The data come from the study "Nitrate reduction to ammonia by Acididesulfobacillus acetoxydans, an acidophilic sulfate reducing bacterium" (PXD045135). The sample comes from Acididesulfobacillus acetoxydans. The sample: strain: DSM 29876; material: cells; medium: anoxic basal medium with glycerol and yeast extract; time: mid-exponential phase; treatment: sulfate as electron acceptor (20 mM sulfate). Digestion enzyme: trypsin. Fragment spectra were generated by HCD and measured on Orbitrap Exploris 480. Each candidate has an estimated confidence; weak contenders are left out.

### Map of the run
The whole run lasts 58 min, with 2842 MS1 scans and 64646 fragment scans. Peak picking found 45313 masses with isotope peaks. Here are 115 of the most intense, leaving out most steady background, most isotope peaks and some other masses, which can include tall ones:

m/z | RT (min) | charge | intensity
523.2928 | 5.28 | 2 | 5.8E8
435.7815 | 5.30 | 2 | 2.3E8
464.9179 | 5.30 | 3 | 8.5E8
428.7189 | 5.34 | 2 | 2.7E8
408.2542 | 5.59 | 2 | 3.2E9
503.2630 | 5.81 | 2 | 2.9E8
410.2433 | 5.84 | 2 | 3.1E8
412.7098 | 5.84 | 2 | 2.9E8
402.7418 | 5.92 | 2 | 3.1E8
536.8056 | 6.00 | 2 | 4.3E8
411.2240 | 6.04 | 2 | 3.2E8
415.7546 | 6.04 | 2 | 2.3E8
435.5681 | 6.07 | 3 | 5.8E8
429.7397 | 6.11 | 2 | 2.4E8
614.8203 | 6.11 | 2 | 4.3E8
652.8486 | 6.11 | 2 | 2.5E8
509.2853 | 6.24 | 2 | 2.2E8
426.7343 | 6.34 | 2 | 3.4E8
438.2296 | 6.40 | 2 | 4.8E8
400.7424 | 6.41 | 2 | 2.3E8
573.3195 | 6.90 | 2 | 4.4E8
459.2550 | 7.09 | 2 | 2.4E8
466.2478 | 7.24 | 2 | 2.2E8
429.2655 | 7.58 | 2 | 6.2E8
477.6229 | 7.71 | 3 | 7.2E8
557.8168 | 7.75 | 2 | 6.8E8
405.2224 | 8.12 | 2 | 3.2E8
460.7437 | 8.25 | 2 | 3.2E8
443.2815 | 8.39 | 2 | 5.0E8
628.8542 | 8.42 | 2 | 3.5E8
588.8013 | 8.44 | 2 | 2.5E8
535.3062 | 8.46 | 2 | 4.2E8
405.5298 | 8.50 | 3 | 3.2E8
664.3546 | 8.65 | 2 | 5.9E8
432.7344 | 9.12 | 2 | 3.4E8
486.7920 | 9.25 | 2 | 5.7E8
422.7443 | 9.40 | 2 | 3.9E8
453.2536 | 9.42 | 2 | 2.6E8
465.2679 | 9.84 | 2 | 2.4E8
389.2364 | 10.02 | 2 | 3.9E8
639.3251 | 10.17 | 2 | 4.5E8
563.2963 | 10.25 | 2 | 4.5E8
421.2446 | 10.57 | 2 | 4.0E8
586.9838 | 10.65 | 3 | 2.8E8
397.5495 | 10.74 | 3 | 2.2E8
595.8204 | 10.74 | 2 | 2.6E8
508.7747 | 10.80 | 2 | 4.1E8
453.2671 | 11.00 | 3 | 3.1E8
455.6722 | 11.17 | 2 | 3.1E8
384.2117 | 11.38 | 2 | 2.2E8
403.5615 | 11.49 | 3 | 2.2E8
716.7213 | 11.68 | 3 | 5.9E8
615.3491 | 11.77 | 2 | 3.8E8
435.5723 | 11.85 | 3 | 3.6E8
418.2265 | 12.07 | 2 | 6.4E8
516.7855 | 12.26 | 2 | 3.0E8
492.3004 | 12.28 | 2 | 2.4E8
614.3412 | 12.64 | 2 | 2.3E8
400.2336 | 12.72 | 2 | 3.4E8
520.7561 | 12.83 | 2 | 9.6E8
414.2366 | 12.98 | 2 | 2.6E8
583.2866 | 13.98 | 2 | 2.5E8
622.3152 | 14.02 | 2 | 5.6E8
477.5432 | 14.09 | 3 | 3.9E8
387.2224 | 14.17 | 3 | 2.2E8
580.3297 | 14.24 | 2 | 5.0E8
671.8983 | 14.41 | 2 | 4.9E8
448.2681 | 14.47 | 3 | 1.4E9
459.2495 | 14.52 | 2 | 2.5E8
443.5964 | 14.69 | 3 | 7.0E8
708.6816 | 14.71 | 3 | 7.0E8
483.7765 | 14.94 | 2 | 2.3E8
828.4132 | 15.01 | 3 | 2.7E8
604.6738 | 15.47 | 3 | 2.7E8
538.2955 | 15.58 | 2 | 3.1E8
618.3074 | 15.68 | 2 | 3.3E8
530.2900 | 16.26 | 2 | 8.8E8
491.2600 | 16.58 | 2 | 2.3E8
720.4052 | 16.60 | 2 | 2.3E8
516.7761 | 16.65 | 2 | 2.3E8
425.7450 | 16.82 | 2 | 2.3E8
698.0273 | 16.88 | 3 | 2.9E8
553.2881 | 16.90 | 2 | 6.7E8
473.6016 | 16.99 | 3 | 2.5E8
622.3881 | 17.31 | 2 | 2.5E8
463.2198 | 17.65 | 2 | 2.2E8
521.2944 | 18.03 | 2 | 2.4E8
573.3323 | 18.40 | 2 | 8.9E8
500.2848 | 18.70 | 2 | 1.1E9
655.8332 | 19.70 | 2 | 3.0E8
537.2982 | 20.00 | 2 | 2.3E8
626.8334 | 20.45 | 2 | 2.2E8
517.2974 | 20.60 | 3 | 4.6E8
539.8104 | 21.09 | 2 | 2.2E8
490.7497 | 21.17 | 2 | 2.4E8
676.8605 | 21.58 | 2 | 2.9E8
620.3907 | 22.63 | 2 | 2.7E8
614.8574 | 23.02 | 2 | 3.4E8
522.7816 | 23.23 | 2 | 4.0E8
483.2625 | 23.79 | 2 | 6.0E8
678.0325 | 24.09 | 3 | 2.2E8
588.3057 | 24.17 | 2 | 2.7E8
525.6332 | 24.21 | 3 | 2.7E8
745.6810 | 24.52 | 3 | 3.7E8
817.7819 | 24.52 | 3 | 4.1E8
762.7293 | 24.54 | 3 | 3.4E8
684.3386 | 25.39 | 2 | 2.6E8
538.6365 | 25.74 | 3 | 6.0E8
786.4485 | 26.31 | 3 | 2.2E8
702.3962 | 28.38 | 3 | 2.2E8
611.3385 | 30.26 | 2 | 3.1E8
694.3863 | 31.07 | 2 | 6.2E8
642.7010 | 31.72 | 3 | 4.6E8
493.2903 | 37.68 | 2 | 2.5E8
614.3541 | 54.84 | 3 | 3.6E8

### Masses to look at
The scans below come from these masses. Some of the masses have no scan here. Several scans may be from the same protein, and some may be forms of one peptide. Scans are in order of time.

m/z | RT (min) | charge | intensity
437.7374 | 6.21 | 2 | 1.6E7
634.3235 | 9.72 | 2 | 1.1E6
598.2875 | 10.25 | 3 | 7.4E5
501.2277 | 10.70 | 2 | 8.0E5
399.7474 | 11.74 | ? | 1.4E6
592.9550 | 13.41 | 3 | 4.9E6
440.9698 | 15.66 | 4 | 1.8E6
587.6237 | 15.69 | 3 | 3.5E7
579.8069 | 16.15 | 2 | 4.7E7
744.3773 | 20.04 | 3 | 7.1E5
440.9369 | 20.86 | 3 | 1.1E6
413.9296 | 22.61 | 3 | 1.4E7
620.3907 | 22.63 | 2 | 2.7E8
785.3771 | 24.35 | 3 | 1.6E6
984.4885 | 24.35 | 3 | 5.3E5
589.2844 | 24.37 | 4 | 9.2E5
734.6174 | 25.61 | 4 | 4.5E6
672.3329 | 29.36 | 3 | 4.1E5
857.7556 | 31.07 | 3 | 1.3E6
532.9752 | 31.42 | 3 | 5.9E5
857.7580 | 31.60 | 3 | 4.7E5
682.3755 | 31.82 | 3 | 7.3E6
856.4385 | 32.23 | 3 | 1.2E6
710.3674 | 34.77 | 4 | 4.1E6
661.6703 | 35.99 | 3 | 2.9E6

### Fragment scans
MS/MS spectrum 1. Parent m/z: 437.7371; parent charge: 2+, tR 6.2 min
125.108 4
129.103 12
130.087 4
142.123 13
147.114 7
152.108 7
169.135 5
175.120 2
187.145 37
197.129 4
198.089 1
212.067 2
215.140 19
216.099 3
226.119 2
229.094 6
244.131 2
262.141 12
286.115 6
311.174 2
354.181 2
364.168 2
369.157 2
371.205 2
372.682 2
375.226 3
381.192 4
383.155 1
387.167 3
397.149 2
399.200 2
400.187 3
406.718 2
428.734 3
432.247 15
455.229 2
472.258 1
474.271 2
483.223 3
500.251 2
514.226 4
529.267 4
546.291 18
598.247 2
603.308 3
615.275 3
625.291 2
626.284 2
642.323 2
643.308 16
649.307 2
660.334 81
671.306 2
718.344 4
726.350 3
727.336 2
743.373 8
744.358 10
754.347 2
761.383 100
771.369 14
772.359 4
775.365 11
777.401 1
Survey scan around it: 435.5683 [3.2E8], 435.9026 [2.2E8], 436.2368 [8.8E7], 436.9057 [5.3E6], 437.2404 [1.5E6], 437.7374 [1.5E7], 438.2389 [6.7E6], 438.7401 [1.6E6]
Assignment: LTNNGLDK
How sure: confident, 99%
From: Aldehyde dehydrogenase B (DEACI_0771, A0A8S0WW96)
Fragment matches:
* 129.103 = y1-18
* 130.087 = y1-17
* 147.114 = y1
* 187.145 = a2
* 197.129 = b2-18
* 198.089 = int(TN-18)
* 215.140 = b2
* 216.099 = int(TN)
* 229.094 = int(NN)
* 244.131 = y2-18
* 262.141 = y2
* 286.115 = int(NNG)
* 311.174 = b3-18
* 372.682 = y7-17^2
* 375.226 = y3
* 381.192 = y7^2
* 387.167 = int(TNNG)
* 399.200 = int(NNGL)
* 400.187 = int(NGLD)
* 428.734 = prec-18^2
* 432.247 = y4
* 483.223 = b5-17
* 500.251 = b5
* 529.267 = y5-17
* 546.291 = y5
* 642.323 = y6-18
* 643.308 = y6-17
* 660.334 = y6
* 743.373 = y7-18
* 744.358 = y7-17
* 761.383 = y7

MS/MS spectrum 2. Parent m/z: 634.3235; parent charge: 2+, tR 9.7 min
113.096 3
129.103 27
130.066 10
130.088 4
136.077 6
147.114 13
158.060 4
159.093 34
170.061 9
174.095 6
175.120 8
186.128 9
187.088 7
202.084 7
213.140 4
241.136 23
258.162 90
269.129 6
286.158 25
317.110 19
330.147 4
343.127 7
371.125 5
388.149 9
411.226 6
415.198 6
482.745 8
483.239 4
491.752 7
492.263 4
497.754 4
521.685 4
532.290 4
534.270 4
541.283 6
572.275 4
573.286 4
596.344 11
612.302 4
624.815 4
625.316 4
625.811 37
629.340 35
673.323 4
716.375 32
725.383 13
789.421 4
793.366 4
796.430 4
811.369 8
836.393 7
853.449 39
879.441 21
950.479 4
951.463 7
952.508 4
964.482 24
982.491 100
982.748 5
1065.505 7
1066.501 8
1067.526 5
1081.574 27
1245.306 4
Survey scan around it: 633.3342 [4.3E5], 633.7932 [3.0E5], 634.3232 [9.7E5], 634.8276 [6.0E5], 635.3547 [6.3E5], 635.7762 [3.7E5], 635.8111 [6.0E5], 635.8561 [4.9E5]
Assignment: WVEGAEGKTYK
How sure: confident, 99%
From: Aldehyde dehydrogenase B (DEACI_0771, A0A8S0WW96)
Fragment matches:
* 129.103 = y1-18
* 130.088 = y1-17
* 136.077 = immonium Y
* 147.114 = y1
* 159.093 = immonium W
* 258.162 = a2
* 286.158 = b2
* 411.226 = y3
* 415.198 = b3
* 482.745 = y9-18^2
* 483.239 = y9-17^2
* 491.752 = y9^2
* 541.283 = y10^2
* 596.344 = y5
* 625.316 = prec-18^2
* 625.811 = prec-17^2
* 725.383 = y6
* 796.430 = y7
* 853.449 = y8
* 964.482 = y9-18
* 982.491 = y9
* 1081.574 = y10

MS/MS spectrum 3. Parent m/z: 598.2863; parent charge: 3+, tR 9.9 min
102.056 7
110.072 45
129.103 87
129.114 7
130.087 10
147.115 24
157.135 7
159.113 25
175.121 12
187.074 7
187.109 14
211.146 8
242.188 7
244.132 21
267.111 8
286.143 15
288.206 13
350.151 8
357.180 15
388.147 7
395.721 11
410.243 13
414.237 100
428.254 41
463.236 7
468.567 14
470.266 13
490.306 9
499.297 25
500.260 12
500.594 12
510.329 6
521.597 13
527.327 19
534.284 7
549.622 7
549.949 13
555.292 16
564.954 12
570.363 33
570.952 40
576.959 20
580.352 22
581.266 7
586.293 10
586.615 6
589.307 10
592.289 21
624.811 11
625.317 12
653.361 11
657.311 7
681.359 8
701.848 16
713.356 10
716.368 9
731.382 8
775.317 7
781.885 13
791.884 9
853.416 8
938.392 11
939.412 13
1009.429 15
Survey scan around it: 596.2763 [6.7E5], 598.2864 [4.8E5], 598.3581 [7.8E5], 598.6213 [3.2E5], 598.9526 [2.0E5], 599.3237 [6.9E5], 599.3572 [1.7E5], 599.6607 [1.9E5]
Assignment: ETHLM[Oxidation]M[Oxidation]LDHYSQKK
How sure: confident, 99%
From: Aldehyde dehydrogenase B (DEACI_0771, A0A8S0WW96)
Fragment matches:
* 102.056 = a1
* 110.072 = immonium H
* 129.103 = y1-18
* 130.087 = y1-17
* 147.115 = y1
* 350.151 = b3-18
* 395.721 = y6^2
* 463.236 = b4-18
* 490.306 = y4
* 521.597 = y12^3
* 576.959 = prec-64^3
* 592.289 = prec-18^3
* 653.361 = y5
* 681.359 = y11-64^2
* 713.356 = y11^2
* 775.317 = b6
* 781.885 = y12^2

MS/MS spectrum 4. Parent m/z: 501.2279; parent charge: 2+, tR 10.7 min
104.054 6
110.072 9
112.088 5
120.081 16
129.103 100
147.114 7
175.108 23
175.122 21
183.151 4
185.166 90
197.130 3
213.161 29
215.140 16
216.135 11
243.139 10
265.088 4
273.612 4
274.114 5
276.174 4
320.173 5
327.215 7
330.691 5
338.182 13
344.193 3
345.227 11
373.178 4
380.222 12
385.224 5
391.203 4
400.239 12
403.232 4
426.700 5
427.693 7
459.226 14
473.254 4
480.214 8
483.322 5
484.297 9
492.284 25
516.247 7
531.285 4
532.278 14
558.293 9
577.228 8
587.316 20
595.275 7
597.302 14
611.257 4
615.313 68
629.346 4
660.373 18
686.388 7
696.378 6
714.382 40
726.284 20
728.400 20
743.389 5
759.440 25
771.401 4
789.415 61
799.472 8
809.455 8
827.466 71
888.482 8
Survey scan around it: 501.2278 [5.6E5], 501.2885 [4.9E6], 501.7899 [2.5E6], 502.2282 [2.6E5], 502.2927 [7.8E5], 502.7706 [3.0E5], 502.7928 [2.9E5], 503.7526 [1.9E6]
Assignment: unassigned

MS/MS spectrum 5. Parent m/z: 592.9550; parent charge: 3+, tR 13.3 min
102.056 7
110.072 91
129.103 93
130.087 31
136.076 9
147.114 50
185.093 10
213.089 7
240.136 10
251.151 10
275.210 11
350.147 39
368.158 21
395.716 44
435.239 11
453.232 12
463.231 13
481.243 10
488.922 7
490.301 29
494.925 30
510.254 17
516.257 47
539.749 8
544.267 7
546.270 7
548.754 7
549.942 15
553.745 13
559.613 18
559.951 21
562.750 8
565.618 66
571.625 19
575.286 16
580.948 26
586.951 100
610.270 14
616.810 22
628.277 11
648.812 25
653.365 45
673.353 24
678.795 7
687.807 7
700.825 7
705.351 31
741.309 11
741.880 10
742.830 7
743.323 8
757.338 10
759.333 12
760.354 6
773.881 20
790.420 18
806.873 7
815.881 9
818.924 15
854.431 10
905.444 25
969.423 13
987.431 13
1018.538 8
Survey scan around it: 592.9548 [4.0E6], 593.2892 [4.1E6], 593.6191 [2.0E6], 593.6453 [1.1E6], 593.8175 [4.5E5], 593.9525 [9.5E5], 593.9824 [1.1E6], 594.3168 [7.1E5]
Against scan 3, the neutral mass is about 15.99 Da lighter. Shared peaks include that scan's y1, y4, y5 and y6^2. Shifted by that mass, divided by the ion's charge: scan 3's y11^2 to 705.351, y12^2 to 773.881, y12^3 to 516.257.
Assignment: ETHLM[Oxidation]MLDHYSQKK
How sure: confident, 99%
From: Aldehyde dehydrogenase B (DEACI_0771, A0A8S0WW96)
Fragment matches:
* 102.056 = a1
* 110.072 = immonium H
* 129.103 = y1-18
* 130.087 = y1-17
* 136.076 = immonium Y
* 147.114 = y1
* 213.089 = b2-18
* 251.151 = int(HL)
* 275.210 = y2
* 350.147 = b3-18
* 368.158 = b3
* 395.716 = y6^2
* 453.232 = y7^2
* 463.231 = b4-18
* 481.243 = b4
* 490.301 = y4
* 516.257 = y12^3
* 549.942 = y13^3
* 553.745 = b9-18^2
* 562.750 = b9^2
* 571.625 = prec-64^3
* 575.286 = y9^2
* 586.951 = prec-18^3
* 610.270 = b5-18
* 616.810 = y10-64^2
* 628.277 = b5
* 648.812 = y10^2
* 653.365 = y5
* 673.353 = y11-64^2
* 678.795 = b11-18^2
* 705.351 = y11^2
* 741.309 = b6-18
* 741.880 = y12-64^2
* 742.830 = b12-18^2
* 773.881 = y12^2
* 790.420 = y6
* 806.873 = b13-18^2
* 815.881 = b13^2
* 905.444 = y7
* 969.423 = b8-18
* 987.431 = b8
* 1018.538 = y8

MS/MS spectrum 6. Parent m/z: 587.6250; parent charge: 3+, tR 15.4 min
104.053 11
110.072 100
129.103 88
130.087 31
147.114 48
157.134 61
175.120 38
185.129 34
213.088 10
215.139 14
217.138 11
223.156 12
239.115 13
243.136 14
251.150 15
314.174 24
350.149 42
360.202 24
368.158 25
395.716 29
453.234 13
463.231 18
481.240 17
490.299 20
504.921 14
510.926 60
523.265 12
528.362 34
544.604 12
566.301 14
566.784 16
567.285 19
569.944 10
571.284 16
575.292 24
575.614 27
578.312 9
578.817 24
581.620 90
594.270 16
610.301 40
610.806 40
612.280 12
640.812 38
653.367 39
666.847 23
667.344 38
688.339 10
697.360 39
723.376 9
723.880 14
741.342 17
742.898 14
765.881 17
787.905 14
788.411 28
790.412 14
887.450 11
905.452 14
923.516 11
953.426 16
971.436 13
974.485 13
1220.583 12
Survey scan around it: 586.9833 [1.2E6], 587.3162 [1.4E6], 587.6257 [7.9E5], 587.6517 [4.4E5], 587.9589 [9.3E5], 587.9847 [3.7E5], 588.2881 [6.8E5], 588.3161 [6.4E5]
Relative to scan 5, this peptide measures about 15.99 Da lighter. Shared peaks include scan 5's y1, y4, y5, y6, y6^2, y7, y7^2 and y9^2. Moved by the same mass, divided by the ion's charge: scan 5's b5 to 612.280, b8 to 971.436, y10^2 to 640.812, y11^2 to 697.360, y12^2 to 765.881.
Assignment: ETHLMMLDHYSQKK
How sure: confident, 99%
From: Aldehyde dehydrogenase B (DEACI_0771, A0A8S0WW96)
Fragment matches:
* 104.053 = immonium M
* 110.072 = immonium H
* 129.103 = y1-18
* 130.087 = y1-17
* 147.114 = y1
* 213.088 = b2-18
* 223.156 = int(HL-28)
* 239.115 = int(TH)
* 251.150 = int(HL)
* 350.149 = b3-18
* 368.158 = b3
* 395.716 = y6^2
* 453.234 = y7^2
* 463.231 = b4-18
* 481.240 = b4
* 490.299 = y4
* 510.926 = y12^3
* 566.784 = y9-17^2
* 567.285 = y9-17^2 13C
* 575.292 = y9^2
* 581.620 = prec-18^3
* 594.270 = b5-18
* 612.280 = b5
* 640.812 = y10^2
* 653.367 = y5
* 688.339 = y11-18^2
* 697.360 = y11^2
* 765.881 = y12^2
* 790.412 = y6
* 887.450 = y7-18
* 905.452 = y7
* 953.426 = b8-18
* 971.436 = b8

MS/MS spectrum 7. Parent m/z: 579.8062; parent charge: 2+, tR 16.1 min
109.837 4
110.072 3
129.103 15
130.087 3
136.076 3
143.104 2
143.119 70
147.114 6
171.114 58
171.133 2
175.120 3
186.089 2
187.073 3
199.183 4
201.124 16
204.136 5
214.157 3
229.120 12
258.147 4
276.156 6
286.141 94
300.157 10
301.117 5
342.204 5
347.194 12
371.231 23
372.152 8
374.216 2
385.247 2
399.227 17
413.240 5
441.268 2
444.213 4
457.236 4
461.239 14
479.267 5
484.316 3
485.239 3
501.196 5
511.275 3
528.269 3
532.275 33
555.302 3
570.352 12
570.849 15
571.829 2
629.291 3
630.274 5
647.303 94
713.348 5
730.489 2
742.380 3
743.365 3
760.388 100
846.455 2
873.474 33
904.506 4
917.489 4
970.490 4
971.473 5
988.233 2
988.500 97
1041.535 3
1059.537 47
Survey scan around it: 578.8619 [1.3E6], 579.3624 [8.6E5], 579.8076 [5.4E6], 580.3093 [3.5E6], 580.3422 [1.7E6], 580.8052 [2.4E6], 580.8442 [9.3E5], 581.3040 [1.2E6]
Assignment: VADLIDANAEK
How sure: confident, 99%
From: Aldehyde dehydrogenase B (DEACI_0771, A0A8S0WW96)
Fragment matches:
* 129.103 = y1-18
* 130.087 = y1-17
* 143.119 = a2
* 147.114 = y1
* 171.114 = b2
* 186.089 = int(AN)
* 187.073 = int(AD)
* 201.124 = int(DL-28)
* 229.120 = int(DL)
* 258.147 = a3
* 276.156 = y2
* 286.141 = b3
* 300.157 = int(ADL)
* 301.117 = int(DAN)
* 342.204 = int(DLI)
* 347.194 = y3
* 371.231 = a4
* 372.152 = int(DANA)
* 399.227 = b4
* 413.240 = int(ADLI)
* 444.213 = y4-17
* 461.239 = y4
* 532.275 = y5
* 629.291 = y6-18
* 630.274 = y6-17
* 647.303 = y6
* 742.380 = y7-18
* 743.365 = y7-17
* 760.388 = y7
* 873.474 = y8
* 970.490 = y9-18
* 971.473 = y9-17
* 988.500 = y9
* 1041.535 = y10-18
* 1059.537 = y10

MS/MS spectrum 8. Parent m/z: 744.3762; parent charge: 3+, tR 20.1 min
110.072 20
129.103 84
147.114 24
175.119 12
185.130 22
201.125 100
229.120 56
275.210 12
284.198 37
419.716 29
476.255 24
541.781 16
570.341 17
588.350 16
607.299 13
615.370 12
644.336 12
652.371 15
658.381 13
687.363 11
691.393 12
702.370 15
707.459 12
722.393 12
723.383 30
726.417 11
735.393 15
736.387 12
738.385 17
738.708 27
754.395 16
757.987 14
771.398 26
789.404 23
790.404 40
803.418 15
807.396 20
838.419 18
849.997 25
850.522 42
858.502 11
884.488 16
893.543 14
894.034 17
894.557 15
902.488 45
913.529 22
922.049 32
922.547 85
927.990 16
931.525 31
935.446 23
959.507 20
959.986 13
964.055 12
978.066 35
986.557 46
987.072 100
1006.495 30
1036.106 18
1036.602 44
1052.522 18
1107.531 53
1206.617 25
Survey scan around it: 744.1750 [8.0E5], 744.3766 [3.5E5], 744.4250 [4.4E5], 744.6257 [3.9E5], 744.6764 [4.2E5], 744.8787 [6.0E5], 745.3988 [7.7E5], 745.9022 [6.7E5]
Assignment: SGIGRETHLMMLDHYSQKK
How sure: fairly confident, 90%
From: Aldehyde dehydrogenase B (DEACI_0771, A0A8S0WW96)
Fragment matches:
* 110.072 = immonium H
* 129.103 = y1-18
* 147.114 = y1
* 275.210 = y2
* 419.716 = b8^2
* 476.255 = b9^2
* 541.781 = b10^2
* 607.299 = b11^2
* 738.708 = prec-17^3
* 838.419 = b8

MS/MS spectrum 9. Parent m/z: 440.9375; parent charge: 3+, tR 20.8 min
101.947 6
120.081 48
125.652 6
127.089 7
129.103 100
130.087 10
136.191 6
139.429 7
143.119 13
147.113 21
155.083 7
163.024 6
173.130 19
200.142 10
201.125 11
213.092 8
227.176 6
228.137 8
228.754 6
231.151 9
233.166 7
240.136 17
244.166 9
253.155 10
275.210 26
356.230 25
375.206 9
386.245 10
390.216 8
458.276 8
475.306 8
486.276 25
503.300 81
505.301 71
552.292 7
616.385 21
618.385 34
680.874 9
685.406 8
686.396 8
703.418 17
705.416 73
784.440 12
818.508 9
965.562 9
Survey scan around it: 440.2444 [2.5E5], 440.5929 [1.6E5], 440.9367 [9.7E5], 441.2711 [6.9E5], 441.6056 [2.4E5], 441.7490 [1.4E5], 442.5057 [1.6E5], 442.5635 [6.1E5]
Assignment: KNIFISLTEKK
How sure: confident, 99%
From: Aldehyde dehydrogenase B (DEACI_0771, A0A8S0WW96)
Fragment matches:
* 120.081 = immonium F
* 129.103 = y1-18
* 130.087 = y1-17
* 147.113 = y1
* 173.130 = int(IS-28)
* 200.142 = int(NI-28)
* 201.125 = int(IS)
* 228.137 = int(NI)
* 253.155 = y4^2
* 275.210 = y2
* 356.230 = b3
* 375.206 = int(NIF)
* 386.245 = y3-18
* 475.306 = a4
* 486.276 = b4-17
* 503.300 = b4
* 505.301 = y4
* 616.385 = b5
* 618.385 = y5
* 685.406 = b6-18
* 686.396 = b6-17
* 703.418 = b6
* 705.416 = y6
* 818.508 = y7
* 965.562 = y8

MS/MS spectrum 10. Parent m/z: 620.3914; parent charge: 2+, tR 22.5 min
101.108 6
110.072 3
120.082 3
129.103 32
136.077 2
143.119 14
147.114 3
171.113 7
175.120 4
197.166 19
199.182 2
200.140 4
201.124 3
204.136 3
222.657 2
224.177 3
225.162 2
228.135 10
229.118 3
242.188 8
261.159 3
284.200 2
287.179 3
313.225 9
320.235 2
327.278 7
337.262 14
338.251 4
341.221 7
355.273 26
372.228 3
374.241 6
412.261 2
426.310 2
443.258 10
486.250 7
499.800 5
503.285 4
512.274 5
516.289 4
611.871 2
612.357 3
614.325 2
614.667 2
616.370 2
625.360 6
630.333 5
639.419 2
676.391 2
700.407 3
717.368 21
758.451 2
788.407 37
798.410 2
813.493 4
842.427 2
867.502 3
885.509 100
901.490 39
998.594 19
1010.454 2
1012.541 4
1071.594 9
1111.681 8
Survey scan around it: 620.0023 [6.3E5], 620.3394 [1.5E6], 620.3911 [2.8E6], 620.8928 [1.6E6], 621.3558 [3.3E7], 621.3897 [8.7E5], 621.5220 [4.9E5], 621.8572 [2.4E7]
Assignment: KLIPATLELGGK
How sure: confident, 99%
From: Aldehyde dehydrogenase B (DEACI_0771, A0A8S0WW96)
Fragment matches:
* 101.108 = a1
* 129.103 = y1-18
* 147.114 = y1
* 204.136 = y2
* 224.177 = b2-18
* 225.162 = b2-17
* 242.188 = b2
* 261.159 = y3
* 327.278 = a3
* 337.262 = b3-18
* 355.273 = b3
* 374.241 = y4
* 443.258 = y9^2
* 499.800 = y10^2
* 503.285 = y5
* 512.274 = int(PATLE)
* 611.871 = prec-17^2
* 616.370 = y6
* 625.360 = int(PATLEL)
* 867.502 = y9-18
* 885.509 = y9
* 998.594 = y10
* 1111.681 = y11
Another precursor seems to contribute: GIGILASNGGNIR (2+, m/z 621.36): b2 171.113, y1 175.120, b3 228.135, b4 341.221, y5 516.289, y6 630.333, y7 717.368, y8 788.407, y9 901.490, y11 1071.594

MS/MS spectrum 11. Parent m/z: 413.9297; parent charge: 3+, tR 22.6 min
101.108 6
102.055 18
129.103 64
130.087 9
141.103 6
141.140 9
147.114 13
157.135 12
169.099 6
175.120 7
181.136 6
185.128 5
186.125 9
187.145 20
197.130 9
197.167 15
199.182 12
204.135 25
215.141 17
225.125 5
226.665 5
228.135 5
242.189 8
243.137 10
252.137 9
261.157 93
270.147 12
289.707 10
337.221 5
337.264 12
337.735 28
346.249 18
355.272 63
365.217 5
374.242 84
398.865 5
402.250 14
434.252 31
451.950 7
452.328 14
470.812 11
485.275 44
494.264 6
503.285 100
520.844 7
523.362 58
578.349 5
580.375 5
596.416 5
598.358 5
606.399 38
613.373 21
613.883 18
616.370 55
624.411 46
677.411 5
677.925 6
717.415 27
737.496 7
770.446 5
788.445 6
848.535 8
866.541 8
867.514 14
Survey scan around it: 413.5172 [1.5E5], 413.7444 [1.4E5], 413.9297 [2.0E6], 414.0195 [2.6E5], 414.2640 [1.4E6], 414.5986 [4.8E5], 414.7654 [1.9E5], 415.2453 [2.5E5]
Same neutral mass as scan 10, in a different charge state and at about the same time. Shared peaks include scan 10's b2, b3, y1, y2, y3, y4, y5 and y6.
Assignment: KLIPATLELGGK
How sure: confident, 99%
From: Aldehyde dehydrogenase B (DEACI_0771, A0A8S0WW96)
Fragment matches:
* 101.108 = a1
* 102.055 = immonium E
* 129.103 = y1-18
* 130.087 = y1-17
* 141.103 = int(PA-28)
* 147.114 = y1
* 169.099 = int(PA)
* 186.125 = y2-18
* 187.145 = int(TL-28)
* 197.130 = int(TL-18)
* 204.135 = y2
* 215.141 = int(TL)
* 225.125 = int(LE-18)
* 226.665 = b4^2
* 228.135 = int(LGG)
* 242.189 = b2
* 243.137 = int(LE)
* 252.137 = int(PAT-18)
* 261.157 = y3
* 270.147 = int(PAT)
* 337.264 = b3-18
* 355.272 = b3
* 374.242 = y4
* 434.252 = y9-18^2
* 452.328 = b4
* 485.275 = y5-18
* 503.285 = y5
* 523.362 = b5
* 596.416 = a6
* 598.358 = y6-18
* 606.399 = b6-18
* 616.370 = y6
* 624.411 = b6
* 717.415 = y7
* 737.496 = b7
* 770.446 = y8-18
* 848.535 = b8-18
* 866.541 = b8

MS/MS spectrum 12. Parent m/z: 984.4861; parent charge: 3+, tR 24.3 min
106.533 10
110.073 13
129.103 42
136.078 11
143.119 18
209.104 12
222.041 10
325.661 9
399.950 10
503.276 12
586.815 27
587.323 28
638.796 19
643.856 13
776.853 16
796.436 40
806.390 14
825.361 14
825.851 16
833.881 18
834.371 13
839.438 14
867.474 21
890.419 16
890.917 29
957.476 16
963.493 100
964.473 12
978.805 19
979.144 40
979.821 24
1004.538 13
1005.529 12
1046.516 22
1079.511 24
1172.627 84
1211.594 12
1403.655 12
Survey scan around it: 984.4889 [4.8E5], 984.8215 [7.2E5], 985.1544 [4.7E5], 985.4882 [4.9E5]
Assignment: AVETGRM[Oxidation]WVNDYNNLPAHAPFGGYKK
How sure: fairly confident, 90%
From: Aldehyde dehydrogenase B (DEACI_0771, A0A8S0WW96)
Fragment matches:
* 110.073 = immonium H
* 129.103 = y1-18
* 136.078 = immonium Y
* 143.119 = a2
* 586.815 = y11^2
* 587.323 = y11^2 13C
* 776.853 = b13^2
* 796.436 = y7
* 825.361 = b14-17^2
* 833.881 = b14^2
* 867.474 = y8
* 890.419 = b15^2
* 890.917 = b15^2 13C
* 978.805 = prec-17^3
* 979.144 = prec-17^3 13C
* 1004.538 = y9
* 1046.516 = b9
* 1172.627 = y11
* 1211.594 = b11-64

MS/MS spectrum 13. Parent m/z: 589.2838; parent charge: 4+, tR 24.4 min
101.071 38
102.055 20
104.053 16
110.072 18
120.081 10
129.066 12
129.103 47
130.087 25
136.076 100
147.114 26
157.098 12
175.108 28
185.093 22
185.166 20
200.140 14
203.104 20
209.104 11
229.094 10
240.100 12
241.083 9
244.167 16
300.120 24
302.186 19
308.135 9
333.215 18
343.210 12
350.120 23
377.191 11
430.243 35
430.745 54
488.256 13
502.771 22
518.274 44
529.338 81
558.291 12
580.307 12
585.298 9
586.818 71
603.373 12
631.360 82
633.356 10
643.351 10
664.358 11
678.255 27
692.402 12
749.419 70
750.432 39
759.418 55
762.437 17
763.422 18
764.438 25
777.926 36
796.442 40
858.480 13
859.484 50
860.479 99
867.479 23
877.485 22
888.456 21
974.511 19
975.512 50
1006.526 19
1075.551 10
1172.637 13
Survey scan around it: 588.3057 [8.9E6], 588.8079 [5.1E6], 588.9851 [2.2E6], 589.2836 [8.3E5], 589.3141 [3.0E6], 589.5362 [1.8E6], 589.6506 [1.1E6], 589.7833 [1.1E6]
Assignment: MW[Dioxidation]VNDYNNLPAHAPFGGYKK
How sure: doubtful, 35%
From: Aldehyde dehydrogenase B (DEACI_0771, A0A8S0WW96), if the peptide is right
Fragment matches:
* 104.053 = immonium M
* 110.072 = immonium H
* 120.081 = immonium F
* 129.103 = y1-18
* 130.087 = y1-17
* 136.076 = immonium Y
* 147.114 = y1
* 350.120 = b2
* 502.771 = y9^2
* 586.818 = y11^2
* 643.351 = y12^2
* 678.255 = b5
* 796.442 = y7
* 867.479 = y8
* 1172.637 = y11

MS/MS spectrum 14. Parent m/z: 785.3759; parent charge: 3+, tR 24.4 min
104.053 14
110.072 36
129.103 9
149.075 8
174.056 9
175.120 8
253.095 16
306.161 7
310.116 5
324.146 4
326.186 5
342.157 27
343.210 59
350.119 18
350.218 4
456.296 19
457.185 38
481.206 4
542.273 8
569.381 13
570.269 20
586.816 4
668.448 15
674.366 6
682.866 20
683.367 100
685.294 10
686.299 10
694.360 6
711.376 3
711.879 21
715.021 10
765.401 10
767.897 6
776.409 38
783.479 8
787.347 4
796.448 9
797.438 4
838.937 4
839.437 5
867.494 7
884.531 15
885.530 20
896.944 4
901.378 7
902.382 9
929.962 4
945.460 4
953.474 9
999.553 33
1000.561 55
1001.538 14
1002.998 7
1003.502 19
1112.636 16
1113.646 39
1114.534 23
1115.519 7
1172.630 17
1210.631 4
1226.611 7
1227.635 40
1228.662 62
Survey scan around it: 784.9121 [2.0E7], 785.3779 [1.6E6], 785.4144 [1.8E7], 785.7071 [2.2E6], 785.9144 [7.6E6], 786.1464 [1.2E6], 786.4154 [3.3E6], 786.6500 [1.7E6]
Assignment: M[Oxidation]W[Oxidation]VNDYNNLPAHAPFGGYKK
How sure: doubtful, 25%
From: Aldehyde dehydrogenase B (DEACI_0771, A0A8S0WW96), if the peptide is right
Fragment matches:
* 104.053 = immonium M
* 110.072 = immonium H
* 129.103 = y1-18
* 350.119 = b2
* 586.816 = y11^2
* 796.448 = y7
* 838.937 = y15^2
* 839.437 = y15^2 13C
* 953.474 = y17^2
* 1002.998 = y18^2
* 1172.630 = y11

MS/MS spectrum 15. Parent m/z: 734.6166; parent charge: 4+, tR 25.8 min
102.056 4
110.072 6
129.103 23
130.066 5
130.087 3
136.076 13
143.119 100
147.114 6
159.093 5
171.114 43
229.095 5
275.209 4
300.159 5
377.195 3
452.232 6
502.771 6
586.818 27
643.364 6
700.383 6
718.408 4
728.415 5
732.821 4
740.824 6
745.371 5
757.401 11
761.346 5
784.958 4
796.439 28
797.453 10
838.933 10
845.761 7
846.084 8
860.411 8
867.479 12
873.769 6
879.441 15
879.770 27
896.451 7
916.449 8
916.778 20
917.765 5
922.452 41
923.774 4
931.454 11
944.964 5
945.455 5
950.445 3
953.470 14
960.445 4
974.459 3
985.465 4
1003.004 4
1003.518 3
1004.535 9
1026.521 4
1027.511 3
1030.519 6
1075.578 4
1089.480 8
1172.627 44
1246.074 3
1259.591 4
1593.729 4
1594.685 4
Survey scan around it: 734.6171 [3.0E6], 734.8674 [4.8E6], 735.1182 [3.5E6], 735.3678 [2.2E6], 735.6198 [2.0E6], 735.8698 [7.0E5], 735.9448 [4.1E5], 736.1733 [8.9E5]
Against scan 12, the neutral mass is about 16.00 Da lighter. The peaks in common include that scan's y7, y8, y9, y11 and y11^2. Shifted by that mass: scan 12's b9 to 1030.519.
Assignment: AVETGRMWVNDYNNLPAHAPFGGYKK
How sure: confident, 99%
From: Aldehyde dehydrogenase B (DEACI_0771, A0A8S0WW96)
Fragment matches:
* 102.056 = immonium E
* 110.072 = immonium H
* 129.103 = y1-18
* 130.087 = y1-17
* 136.076 = immonium Y
* 143.119 = a2
* 147.114 = y1
* 159.093 = immonium W
* 171.114 = b2
* 229.095 = int(NN)
* 275.209 = y2
* 300.159 = b3
* 377.195 = int(PAHA)
* 502.771 = y9^2
* 586.818 = y11^2
* 643.364 = y12^2
* 700.383 = y13^2
* 745.371 = b7
* 757.401 = y14^2
* 796.439 = y7
* 838.933 = y15^2
* 845.761 = y22^3
* 867.479 = y8
* 879.441 = y23^3
* 879.770 = y23^3 13C
* 896.451 = y16^2
* 922.452 = y24^3
* 931.454 = b8
* 944.964 = y17-17^2
* 953.470 = y17^2
* 1003.004 = y18^2
* 1004.535 = y9
* 1030.519 = b9
* 1075.578 = y10
* 1172.627 = y11
* 1259.591 = b11

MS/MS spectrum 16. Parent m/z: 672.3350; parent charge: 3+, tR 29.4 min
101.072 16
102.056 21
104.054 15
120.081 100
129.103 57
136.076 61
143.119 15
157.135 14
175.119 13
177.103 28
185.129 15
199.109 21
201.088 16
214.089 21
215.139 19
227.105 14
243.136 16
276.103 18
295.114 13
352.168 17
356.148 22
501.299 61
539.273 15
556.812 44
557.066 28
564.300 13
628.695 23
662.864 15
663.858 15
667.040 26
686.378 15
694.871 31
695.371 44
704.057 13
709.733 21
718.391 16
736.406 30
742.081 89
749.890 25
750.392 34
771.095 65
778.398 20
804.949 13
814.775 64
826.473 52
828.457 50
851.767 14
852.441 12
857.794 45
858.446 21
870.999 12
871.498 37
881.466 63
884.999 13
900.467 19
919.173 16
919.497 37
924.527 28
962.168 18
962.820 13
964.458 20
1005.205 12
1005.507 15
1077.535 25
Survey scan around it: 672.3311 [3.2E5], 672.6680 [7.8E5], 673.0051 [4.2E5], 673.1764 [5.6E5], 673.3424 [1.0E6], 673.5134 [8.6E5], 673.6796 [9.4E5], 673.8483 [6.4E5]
Assignment: GFFM[Oxidation]QPTILADVDNKM[Oxidation]R
How sure: fairly confident, 90%
From: Aldehyde dehydrogenase B (DEACI_0771, A0A8S0WW96)
Fragment matches:
* 101.072 = immonium Q
* 104.054 = immonium M
* 120.081 = immonium F
* 175.119 = y1
* 177.103 = a2
* 352.168 = b3
* 539.273 = y9^2
* 564.300 = y4
* 662.864 = y12-64^2
* 694.871 = y12^2
* 695.371 = y12^2 13C
* 749.890 = y13-18^2
* 750.392 = y13-17^2
* 778.398 = y6
* 964.458 = y8
* 1077.535 = y9

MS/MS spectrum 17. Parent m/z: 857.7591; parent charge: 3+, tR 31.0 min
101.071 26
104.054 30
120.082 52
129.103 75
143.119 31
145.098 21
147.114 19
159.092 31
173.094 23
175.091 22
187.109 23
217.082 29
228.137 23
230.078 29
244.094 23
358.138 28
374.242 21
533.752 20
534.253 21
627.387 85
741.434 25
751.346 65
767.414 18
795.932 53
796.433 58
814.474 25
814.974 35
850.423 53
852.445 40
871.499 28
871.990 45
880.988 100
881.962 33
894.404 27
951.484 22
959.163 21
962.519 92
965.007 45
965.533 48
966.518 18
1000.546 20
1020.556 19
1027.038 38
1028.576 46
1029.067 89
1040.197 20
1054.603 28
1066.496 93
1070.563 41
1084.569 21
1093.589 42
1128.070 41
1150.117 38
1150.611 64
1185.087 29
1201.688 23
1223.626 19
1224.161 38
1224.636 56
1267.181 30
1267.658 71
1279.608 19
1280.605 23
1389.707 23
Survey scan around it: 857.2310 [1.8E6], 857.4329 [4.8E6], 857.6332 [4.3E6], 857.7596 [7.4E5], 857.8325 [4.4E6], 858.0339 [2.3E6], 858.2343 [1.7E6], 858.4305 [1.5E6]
Assignment: MANDSEYGLGGAVWTKDINRAFR
How sure: fairly confident, 90%
From: Aldehyde dehydrogenase B (DEACI_0771, A0A8S0WW96)
Fragment matches:
* 104.054 = immonium M
* 120.082 = immonium F
* 159.092 = immonium W
* 175.091 = a2
* 228.137 = int(GLG)
* 767.414 = y13^2
* 795.932 = y14^2
* 796.433 = y14^2 13C
* 871.990 = y16-18^2
* 880.988 = y16^2
* 962.519 = y17^2
* 1027.038 = y18^2
* 1070.563 = y19^2
* 1128.070 = y20^2
* 1185.087 = y21^2
Another precursor seems to contribute: ATFKDGMVTDVGGINDQSFNEGAWNGLQKFGQKNPGVQVK (5+, m/z 857.23): y1 147.114, b2 173.094, y3 374.242, y6 627.387, y7 741.434, b7 751.346, y10 1054.603, b10 1066.496, b13 1279.608

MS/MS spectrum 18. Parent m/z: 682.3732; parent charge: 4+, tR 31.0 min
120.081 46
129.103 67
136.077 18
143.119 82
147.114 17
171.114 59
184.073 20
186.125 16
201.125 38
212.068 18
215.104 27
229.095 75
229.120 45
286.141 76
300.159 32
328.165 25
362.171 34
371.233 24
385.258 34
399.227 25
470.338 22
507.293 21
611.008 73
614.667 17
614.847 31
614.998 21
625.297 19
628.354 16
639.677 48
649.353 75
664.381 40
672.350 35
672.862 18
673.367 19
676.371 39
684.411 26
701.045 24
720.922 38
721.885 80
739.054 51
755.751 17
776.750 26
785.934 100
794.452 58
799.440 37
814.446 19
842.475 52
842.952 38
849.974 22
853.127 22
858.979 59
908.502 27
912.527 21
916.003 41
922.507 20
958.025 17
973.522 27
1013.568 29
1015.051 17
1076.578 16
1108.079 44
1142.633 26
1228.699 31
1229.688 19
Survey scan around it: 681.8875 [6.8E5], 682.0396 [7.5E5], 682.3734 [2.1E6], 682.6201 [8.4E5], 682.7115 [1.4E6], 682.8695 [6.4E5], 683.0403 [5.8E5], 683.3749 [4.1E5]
Against scan 7, this peptide measures about 1567.87 Da heavier. The peaks in common include that scan's b2, b3 and b4.
Assignment: VADLIDANAEKLAM[Oxidation]IETLDNGKPIR
How sure: confident, 99%
From: Aldehyde dehydrogenase B (DEACI_0771, A0A8S0WW96)
Fragment matches:
* 143.119 = a2
* 171.114 = b2
* 286.141 = b3
* 300.159 = int(ADL)
* 371.233 = a4
* 385.258 = y3
* 399.227 = b4
* 507.293 = y9^2
* 628.354 = y11^2
* 739.054 = y20^3
* 776.750 = y21^3
* 799.440 = y7
* 814.446 = y22^3
* 912.527 = y8
* 922.507 = y16^2
* 958.025 = y17^2
* 1015.051 = y18^2
* 1108.079 = y20^2
* 1142.633 = y10

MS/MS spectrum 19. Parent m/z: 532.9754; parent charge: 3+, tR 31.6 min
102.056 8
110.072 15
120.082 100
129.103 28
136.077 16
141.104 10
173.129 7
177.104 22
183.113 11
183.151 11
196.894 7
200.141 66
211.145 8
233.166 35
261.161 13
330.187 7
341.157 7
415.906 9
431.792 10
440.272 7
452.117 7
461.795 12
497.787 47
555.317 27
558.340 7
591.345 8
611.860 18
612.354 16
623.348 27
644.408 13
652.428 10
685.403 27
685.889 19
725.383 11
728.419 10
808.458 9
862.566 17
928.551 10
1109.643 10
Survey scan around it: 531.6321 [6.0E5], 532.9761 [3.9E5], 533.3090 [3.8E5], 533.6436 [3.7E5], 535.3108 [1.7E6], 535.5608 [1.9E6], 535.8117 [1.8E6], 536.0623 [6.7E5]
Assignment: NIFISLTEKKAGLY
How sure: fairly confident, 90%
From: Aldehyde dehydrogenase B (DEACI_0771, A0A8S0WW96)
Fragment matches:
* 102.056 = immonium E
* 120.082 = immonium F
* 136.077 = immonium Y
* 200.141 = a2
* 555.317 = y10^2
* 611.860 = y11^2
* 685.403 = y12^2
* 808.458 = y7

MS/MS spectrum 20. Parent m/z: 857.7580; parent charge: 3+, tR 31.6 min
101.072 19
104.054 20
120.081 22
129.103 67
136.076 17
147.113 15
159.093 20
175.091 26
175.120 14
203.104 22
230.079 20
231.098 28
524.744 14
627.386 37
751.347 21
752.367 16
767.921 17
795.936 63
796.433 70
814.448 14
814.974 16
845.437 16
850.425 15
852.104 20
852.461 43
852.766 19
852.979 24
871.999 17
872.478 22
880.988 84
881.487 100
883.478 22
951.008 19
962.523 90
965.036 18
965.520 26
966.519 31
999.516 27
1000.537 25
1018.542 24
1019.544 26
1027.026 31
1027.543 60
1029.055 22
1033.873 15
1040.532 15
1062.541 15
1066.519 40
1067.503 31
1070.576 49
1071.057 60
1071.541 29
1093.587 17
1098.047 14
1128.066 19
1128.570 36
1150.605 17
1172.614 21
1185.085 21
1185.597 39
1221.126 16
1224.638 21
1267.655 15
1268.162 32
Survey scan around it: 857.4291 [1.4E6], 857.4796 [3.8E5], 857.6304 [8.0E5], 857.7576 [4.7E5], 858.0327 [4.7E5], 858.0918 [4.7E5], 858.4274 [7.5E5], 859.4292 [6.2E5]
Same precursor as scan 17. Shared peaks include scan 17's y14^2, y16^2, y17^2, y18^2, y20^2 and y21^2.
Assignment: MANDSEYGLGGAVWTKDINRAFR
How sure: fairly confident, 90%
From: Aldehyde dehydrogenase B (DEACI_0771, A0A8S0WW96)
Fragment matches:
* 104.054 = immonium M
* 120.081 = immonium F
* 136.076 = immonium Y
* 159.093 = immonium W
* 175.091 = a2
* 175.120 = y1
* 795.936 = y14^2
* 796.433 = y14^2 13C
* 852.461 = y15^2
* 872.478 = y16-17^2
* 880.988 = y16^2
* 881.487 = y16^2 13C
* 962.523 = y17^2
* 1027.026 = y18^2
* 1128.066 = y20^2
* 1128.570 = y20^2 13C
* 1185.085 = y21^2

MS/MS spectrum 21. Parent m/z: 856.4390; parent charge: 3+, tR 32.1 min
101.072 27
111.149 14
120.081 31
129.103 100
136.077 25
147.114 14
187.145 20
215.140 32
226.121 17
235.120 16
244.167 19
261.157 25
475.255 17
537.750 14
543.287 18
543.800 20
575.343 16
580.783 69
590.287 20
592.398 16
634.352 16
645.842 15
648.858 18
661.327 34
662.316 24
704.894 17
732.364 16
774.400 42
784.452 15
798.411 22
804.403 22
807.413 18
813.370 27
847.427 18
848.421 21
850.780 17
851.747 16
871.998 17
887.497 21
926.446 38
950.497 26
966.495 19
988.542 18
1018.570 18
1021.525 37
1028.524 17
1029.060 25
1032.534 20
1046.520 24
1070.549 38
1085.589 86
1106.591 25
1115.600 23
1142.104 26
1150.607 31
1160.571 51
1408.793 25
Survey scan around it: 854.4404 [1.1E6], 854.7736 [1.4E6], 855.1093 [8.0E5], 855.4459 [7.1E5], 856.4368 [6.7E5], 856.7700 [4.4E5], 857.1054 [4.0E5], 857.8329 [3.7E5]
Assignment: LTNNGLDKGFFM[Oxidation]QPTILADVDNK
How sure: fairly confident, 90%
From: Aldehyde dehydrogenase B (DEACI_0771, A0A8S0WW96)
Fragment matches:
* 101.072 = immonium Q
* 120.081 = immonium F
* 129.103 = y1-18
* 147.114 = y1
* 187.145 = a2
* 215.140 = b2
* 261.157 = y2
* 475.255 = y4
* 543.287 = y10^2
* 590.287 = y5
* 661.327 = y6
* 774.400 = y7
* 847.427 = y15-18^2
* 887.497 = y8
* 988.542 = y9
* 1085.589 = y10

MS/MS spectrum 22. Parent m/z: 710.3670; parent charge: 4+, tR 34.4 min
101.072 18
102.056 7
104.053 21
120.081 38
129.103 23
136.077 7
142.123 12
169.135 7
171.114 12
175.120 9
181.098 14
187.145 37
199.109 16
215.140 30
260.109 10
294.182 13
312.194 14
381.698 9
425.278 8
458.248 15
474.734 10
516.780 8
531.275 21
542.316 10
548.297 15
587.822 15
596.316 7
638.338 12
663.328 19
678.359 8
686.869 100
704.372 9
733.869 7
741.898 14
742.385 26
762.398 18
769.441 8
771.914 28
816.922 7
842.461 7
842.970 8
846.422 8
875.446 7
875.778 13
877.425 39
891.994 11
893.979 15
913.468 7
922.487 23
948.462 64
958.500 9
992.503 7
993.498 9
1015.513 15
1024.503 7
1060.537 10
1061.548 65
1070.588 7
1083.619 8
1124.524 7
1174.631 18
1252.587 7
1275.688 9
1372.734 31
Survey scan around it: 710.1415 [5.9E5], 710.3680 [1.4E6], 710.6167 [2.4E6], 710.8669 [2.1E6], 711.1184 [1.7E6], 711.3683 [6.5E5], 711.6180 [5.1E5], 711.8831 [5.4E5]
Assignment: LTNNGLDKGFFMQPTILADVDNKMR
How sure: confident, 99%
From: Aldehyde dehydrogenase B (DEACI_0771, A0A8S0WW96)
Fragment matches:
* 101.072 = immonium Q
* 104.053 = immonium M
* 120.081 = immonium F
* 171.114 = int(GL)
* 175.120 = y1
* 181.098 = int(PT-18)
* 187.145 = a2
* 199.109 = int(PT)
* 215.140 = b2
* 260.109 = int(MQ)
* 294.182 = int(PTI-18)
* 312.194 = int(PTI)
* 381.698 = y6^2
* 425.278 = int(PTIL)
* 458.248 = y12^3
* 474.734 = y8^2
* 531.275 = y9^2
* 548.297 = y4
* 587.822 = y10^2
* 596.316 = b6-17
* 638.338 = y11^2
* 663.328 = y5
* 678.359 = y12-17^2
* 686.869 = y12^2
* 704.372 = y18^3
* 733.869 = b13^2
* 741.898 = y13-18^2
* 742.385 = y13-17^2
* 762.398 = y6
* 875.446 = y23^3
* 875.778 = y23^3 13C
* 877.425 = y7
* 913.468 = b9
* 948.462 = y8
* 1060.537 = b10
* 1061.548 = y9
* 1174.631 = y10
* 1275.688 = y11
* 1372.734 = y12

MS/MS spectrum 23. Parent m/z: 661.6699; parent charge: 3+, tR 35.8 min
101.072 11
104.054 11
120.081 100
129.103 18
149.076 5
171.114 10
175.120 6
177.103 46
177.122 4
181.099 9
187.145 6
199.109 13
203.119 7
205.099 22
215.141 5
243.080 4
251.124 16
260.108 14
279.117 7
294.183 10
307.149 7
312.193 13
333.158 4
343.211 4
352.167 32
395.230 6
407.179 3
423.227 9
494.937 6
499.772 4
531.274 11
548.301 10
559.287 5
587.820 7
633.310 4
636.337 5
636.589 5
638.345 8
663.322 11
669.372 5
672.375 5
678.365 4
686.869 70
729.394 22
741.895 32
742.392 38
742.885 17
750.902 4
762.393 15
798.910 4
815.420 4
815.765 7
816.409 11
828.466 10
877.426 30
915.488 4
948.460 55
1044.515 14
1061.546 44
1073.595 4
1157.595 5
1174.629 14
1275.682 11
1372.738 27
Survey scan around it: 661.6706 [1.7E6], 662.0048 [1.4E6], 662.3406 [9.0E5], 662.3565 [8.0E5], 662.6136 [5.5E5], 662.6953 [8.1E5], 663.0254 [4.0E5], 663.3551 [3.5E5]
Compared with scan 22, this peptide measures about 855.45 Da lighter. Shared peaks include that scan's y9, y9^2, y10, y10^2, y11, y11^2, y12 and y12^2.
Assignment: GFFMQPTILADVDNKMR
How sure: confident, 99%
From: Aldehyde dehydrogenase B (DEACI_0771, A0A8S0WW96)
Fragment matches:
* 101.072 = immonium Q
* 104.054 = immonium M
* 120.081 = immonium F
* 171.114 = int(PT-28)
* 175.120 = y1
* 177.103 = a2
* 181.099 = int(PT-18)
* 187.145 = int(TI-28)
* 199.109 = int(PT)
* 205.099 = b2
* 215.141 = int(TI)
* 251.124 = int(FM-28)
* 260.108 = int(MQ)
* 279.117 = int(FM)
* 294.183 = int(PTI-18)
* 312.193 = int(PTI)
* 352.167 = b3
* 407.179 = int(FMQ)
* 531.274 = y9^2
* 548.301 = y4
* 587.820 = y10^2
* 638.345 = y11^2
* 663.322 = y5
* 678.365 = y12-17^2
* 686.869 = y12^2
* 741.895 = y13-18^2
* 742.392 = y13-17^2
* 750.902 = y13^2
* 762.393 = y6
* 816.409 = y14^2
* 877.426 = y7
* 948.460 = y8
* 1044.515 = y9-17
* 1061.546 = y9
* 1157.595 = y10-17
* 1174.629 = y10
* 1275.682 = y11
* 1372.738 = y12

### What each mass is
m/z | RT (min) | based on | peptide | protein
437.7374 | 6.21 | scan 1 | LTNNGLDK | Aldehyde dehydrogenase B (A0A8S0WW96)
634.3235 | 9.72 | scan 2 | WVEGAEGKTYK | Aldehyde dehydrogenase B (A0A8S0WW96)
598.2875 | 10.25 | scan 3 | ETHLM[Oxidation]M[Oxidation]LDHYSQKK | Aldehyde dehydrogenase B (A0A8S0WW96)
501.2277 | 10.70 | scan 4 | no label | -
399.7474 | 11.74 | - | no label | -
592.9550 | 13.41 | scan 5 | ETHLM[Oxidation]MLDHYSQKK | Aldehyde dehydrogenase B (A0A8S0WW96)
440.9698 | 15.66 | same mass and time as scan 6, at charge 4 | ETHLMMLDHYSQKK | Aldehyde dehydrogenase B (A0A8S0WW96)
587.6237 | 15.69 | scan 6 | ETHLMMLDHYSQKK | Aldehyde dehydrogenase B (A0A8S0WW96)
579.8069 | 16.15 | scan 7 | VADLIDANAEK | Aldehyde dehydrogenase B (A0A8S0WW96)
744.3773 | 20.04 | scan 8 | SGIGRETHLMMLDHYSQKK | Aldehyde dehydrogenase B (A0A8S0WW96)
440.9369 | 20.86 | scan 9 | KNIFISLTEKK | Aldehyde dehydrogenase B (A0A8S0WW96)
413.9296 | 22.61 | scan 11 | KLIPATLELGGK | Aldehyde dehydrogenase B (A0A8S0WW96)
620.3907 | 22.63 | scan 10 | KLIPATLELGGK | Aldehyde dehydrogenase B (A0A8S0WW96)
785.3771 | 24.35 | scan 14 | M[Oxidation]W[Oxidation]VNDYNNLPAHAPFGGYKK (only a guess) | Aldehyde dehydrogenase B (A0A8S0WW96), if the peptide is right
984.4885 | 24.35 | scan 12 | AVETGRM[Oxidation]WVNDYNNLPAHAPFGGYKK | Aldehyde dehydrogenase B (A0A8S0WW96)
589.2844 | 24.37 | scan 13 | MW[Dioxidation]VNDYNNLPAHAPFGGYKK (only a guess) | Aldehyde dehydrogenase B (A0A8S0WW96), if the peptide is right
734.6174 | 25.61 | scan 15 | AVETGRMWVNDYNNLPAHAPFGGYKK | Aldehyde dehydrogenase B (A0A8S0WW96)
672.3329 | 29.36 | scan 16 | GFFM[Oxidation]QPTILADVDNKM[Oxidation]R | Aldehyde dehydrogenase B (A0A8S0WW96)
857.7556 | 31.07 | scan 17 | MANDSEYGLGGAVWTKDINRAFR | Aldehyde dehydrogenase B (A0A8S0WW96)
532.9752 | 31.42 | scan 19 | NIFISLTEKKAGLY | Aldehyde dehydrogenase B (A0A8S0WW96)
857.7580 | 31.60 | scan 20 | MANDSEYGLGGAVWTKDINRAFR | Aldehyde dehydrogenase B (A0A8S0WW96)
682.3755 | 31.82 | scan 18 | VADLIDANAEKLAM[Oxidation]IETLDNGKPIR | Aldehyde dehydrogenase B (A0A8S0WW96)
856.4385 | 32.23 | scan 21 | LTNNGLDKGFFM[Oxidation]QPTILADVDNK | Aldehyde dehydrogenase B (A0A8S0WW96)
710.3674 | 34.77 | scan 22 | LTNNGLDKGFFMQPTILADVDNKMR | Aldehyde dehydrogenase B (A0A8S0WW96)
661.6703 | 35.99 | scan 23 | GFFMQPTILADVDNKMR | Aldehyde dehydrogenase B (A0A8S0WW96)

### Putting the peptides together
- Scans 1, 2, 3, 5, 6, 7, 8, 9, 10, 11, 12, 15, 16, 17, 18, 19, 20, 21, 22 and 23: 14 peptides of Aldehyde dehydrogenase B (DEACI_0771, A0A8S0WW96). These scans cover residues 17-27, 77-101, 245-256, 358-382, 407-429 and 433-491 of its 491 residues. Scans 13 and 14 may belong here too.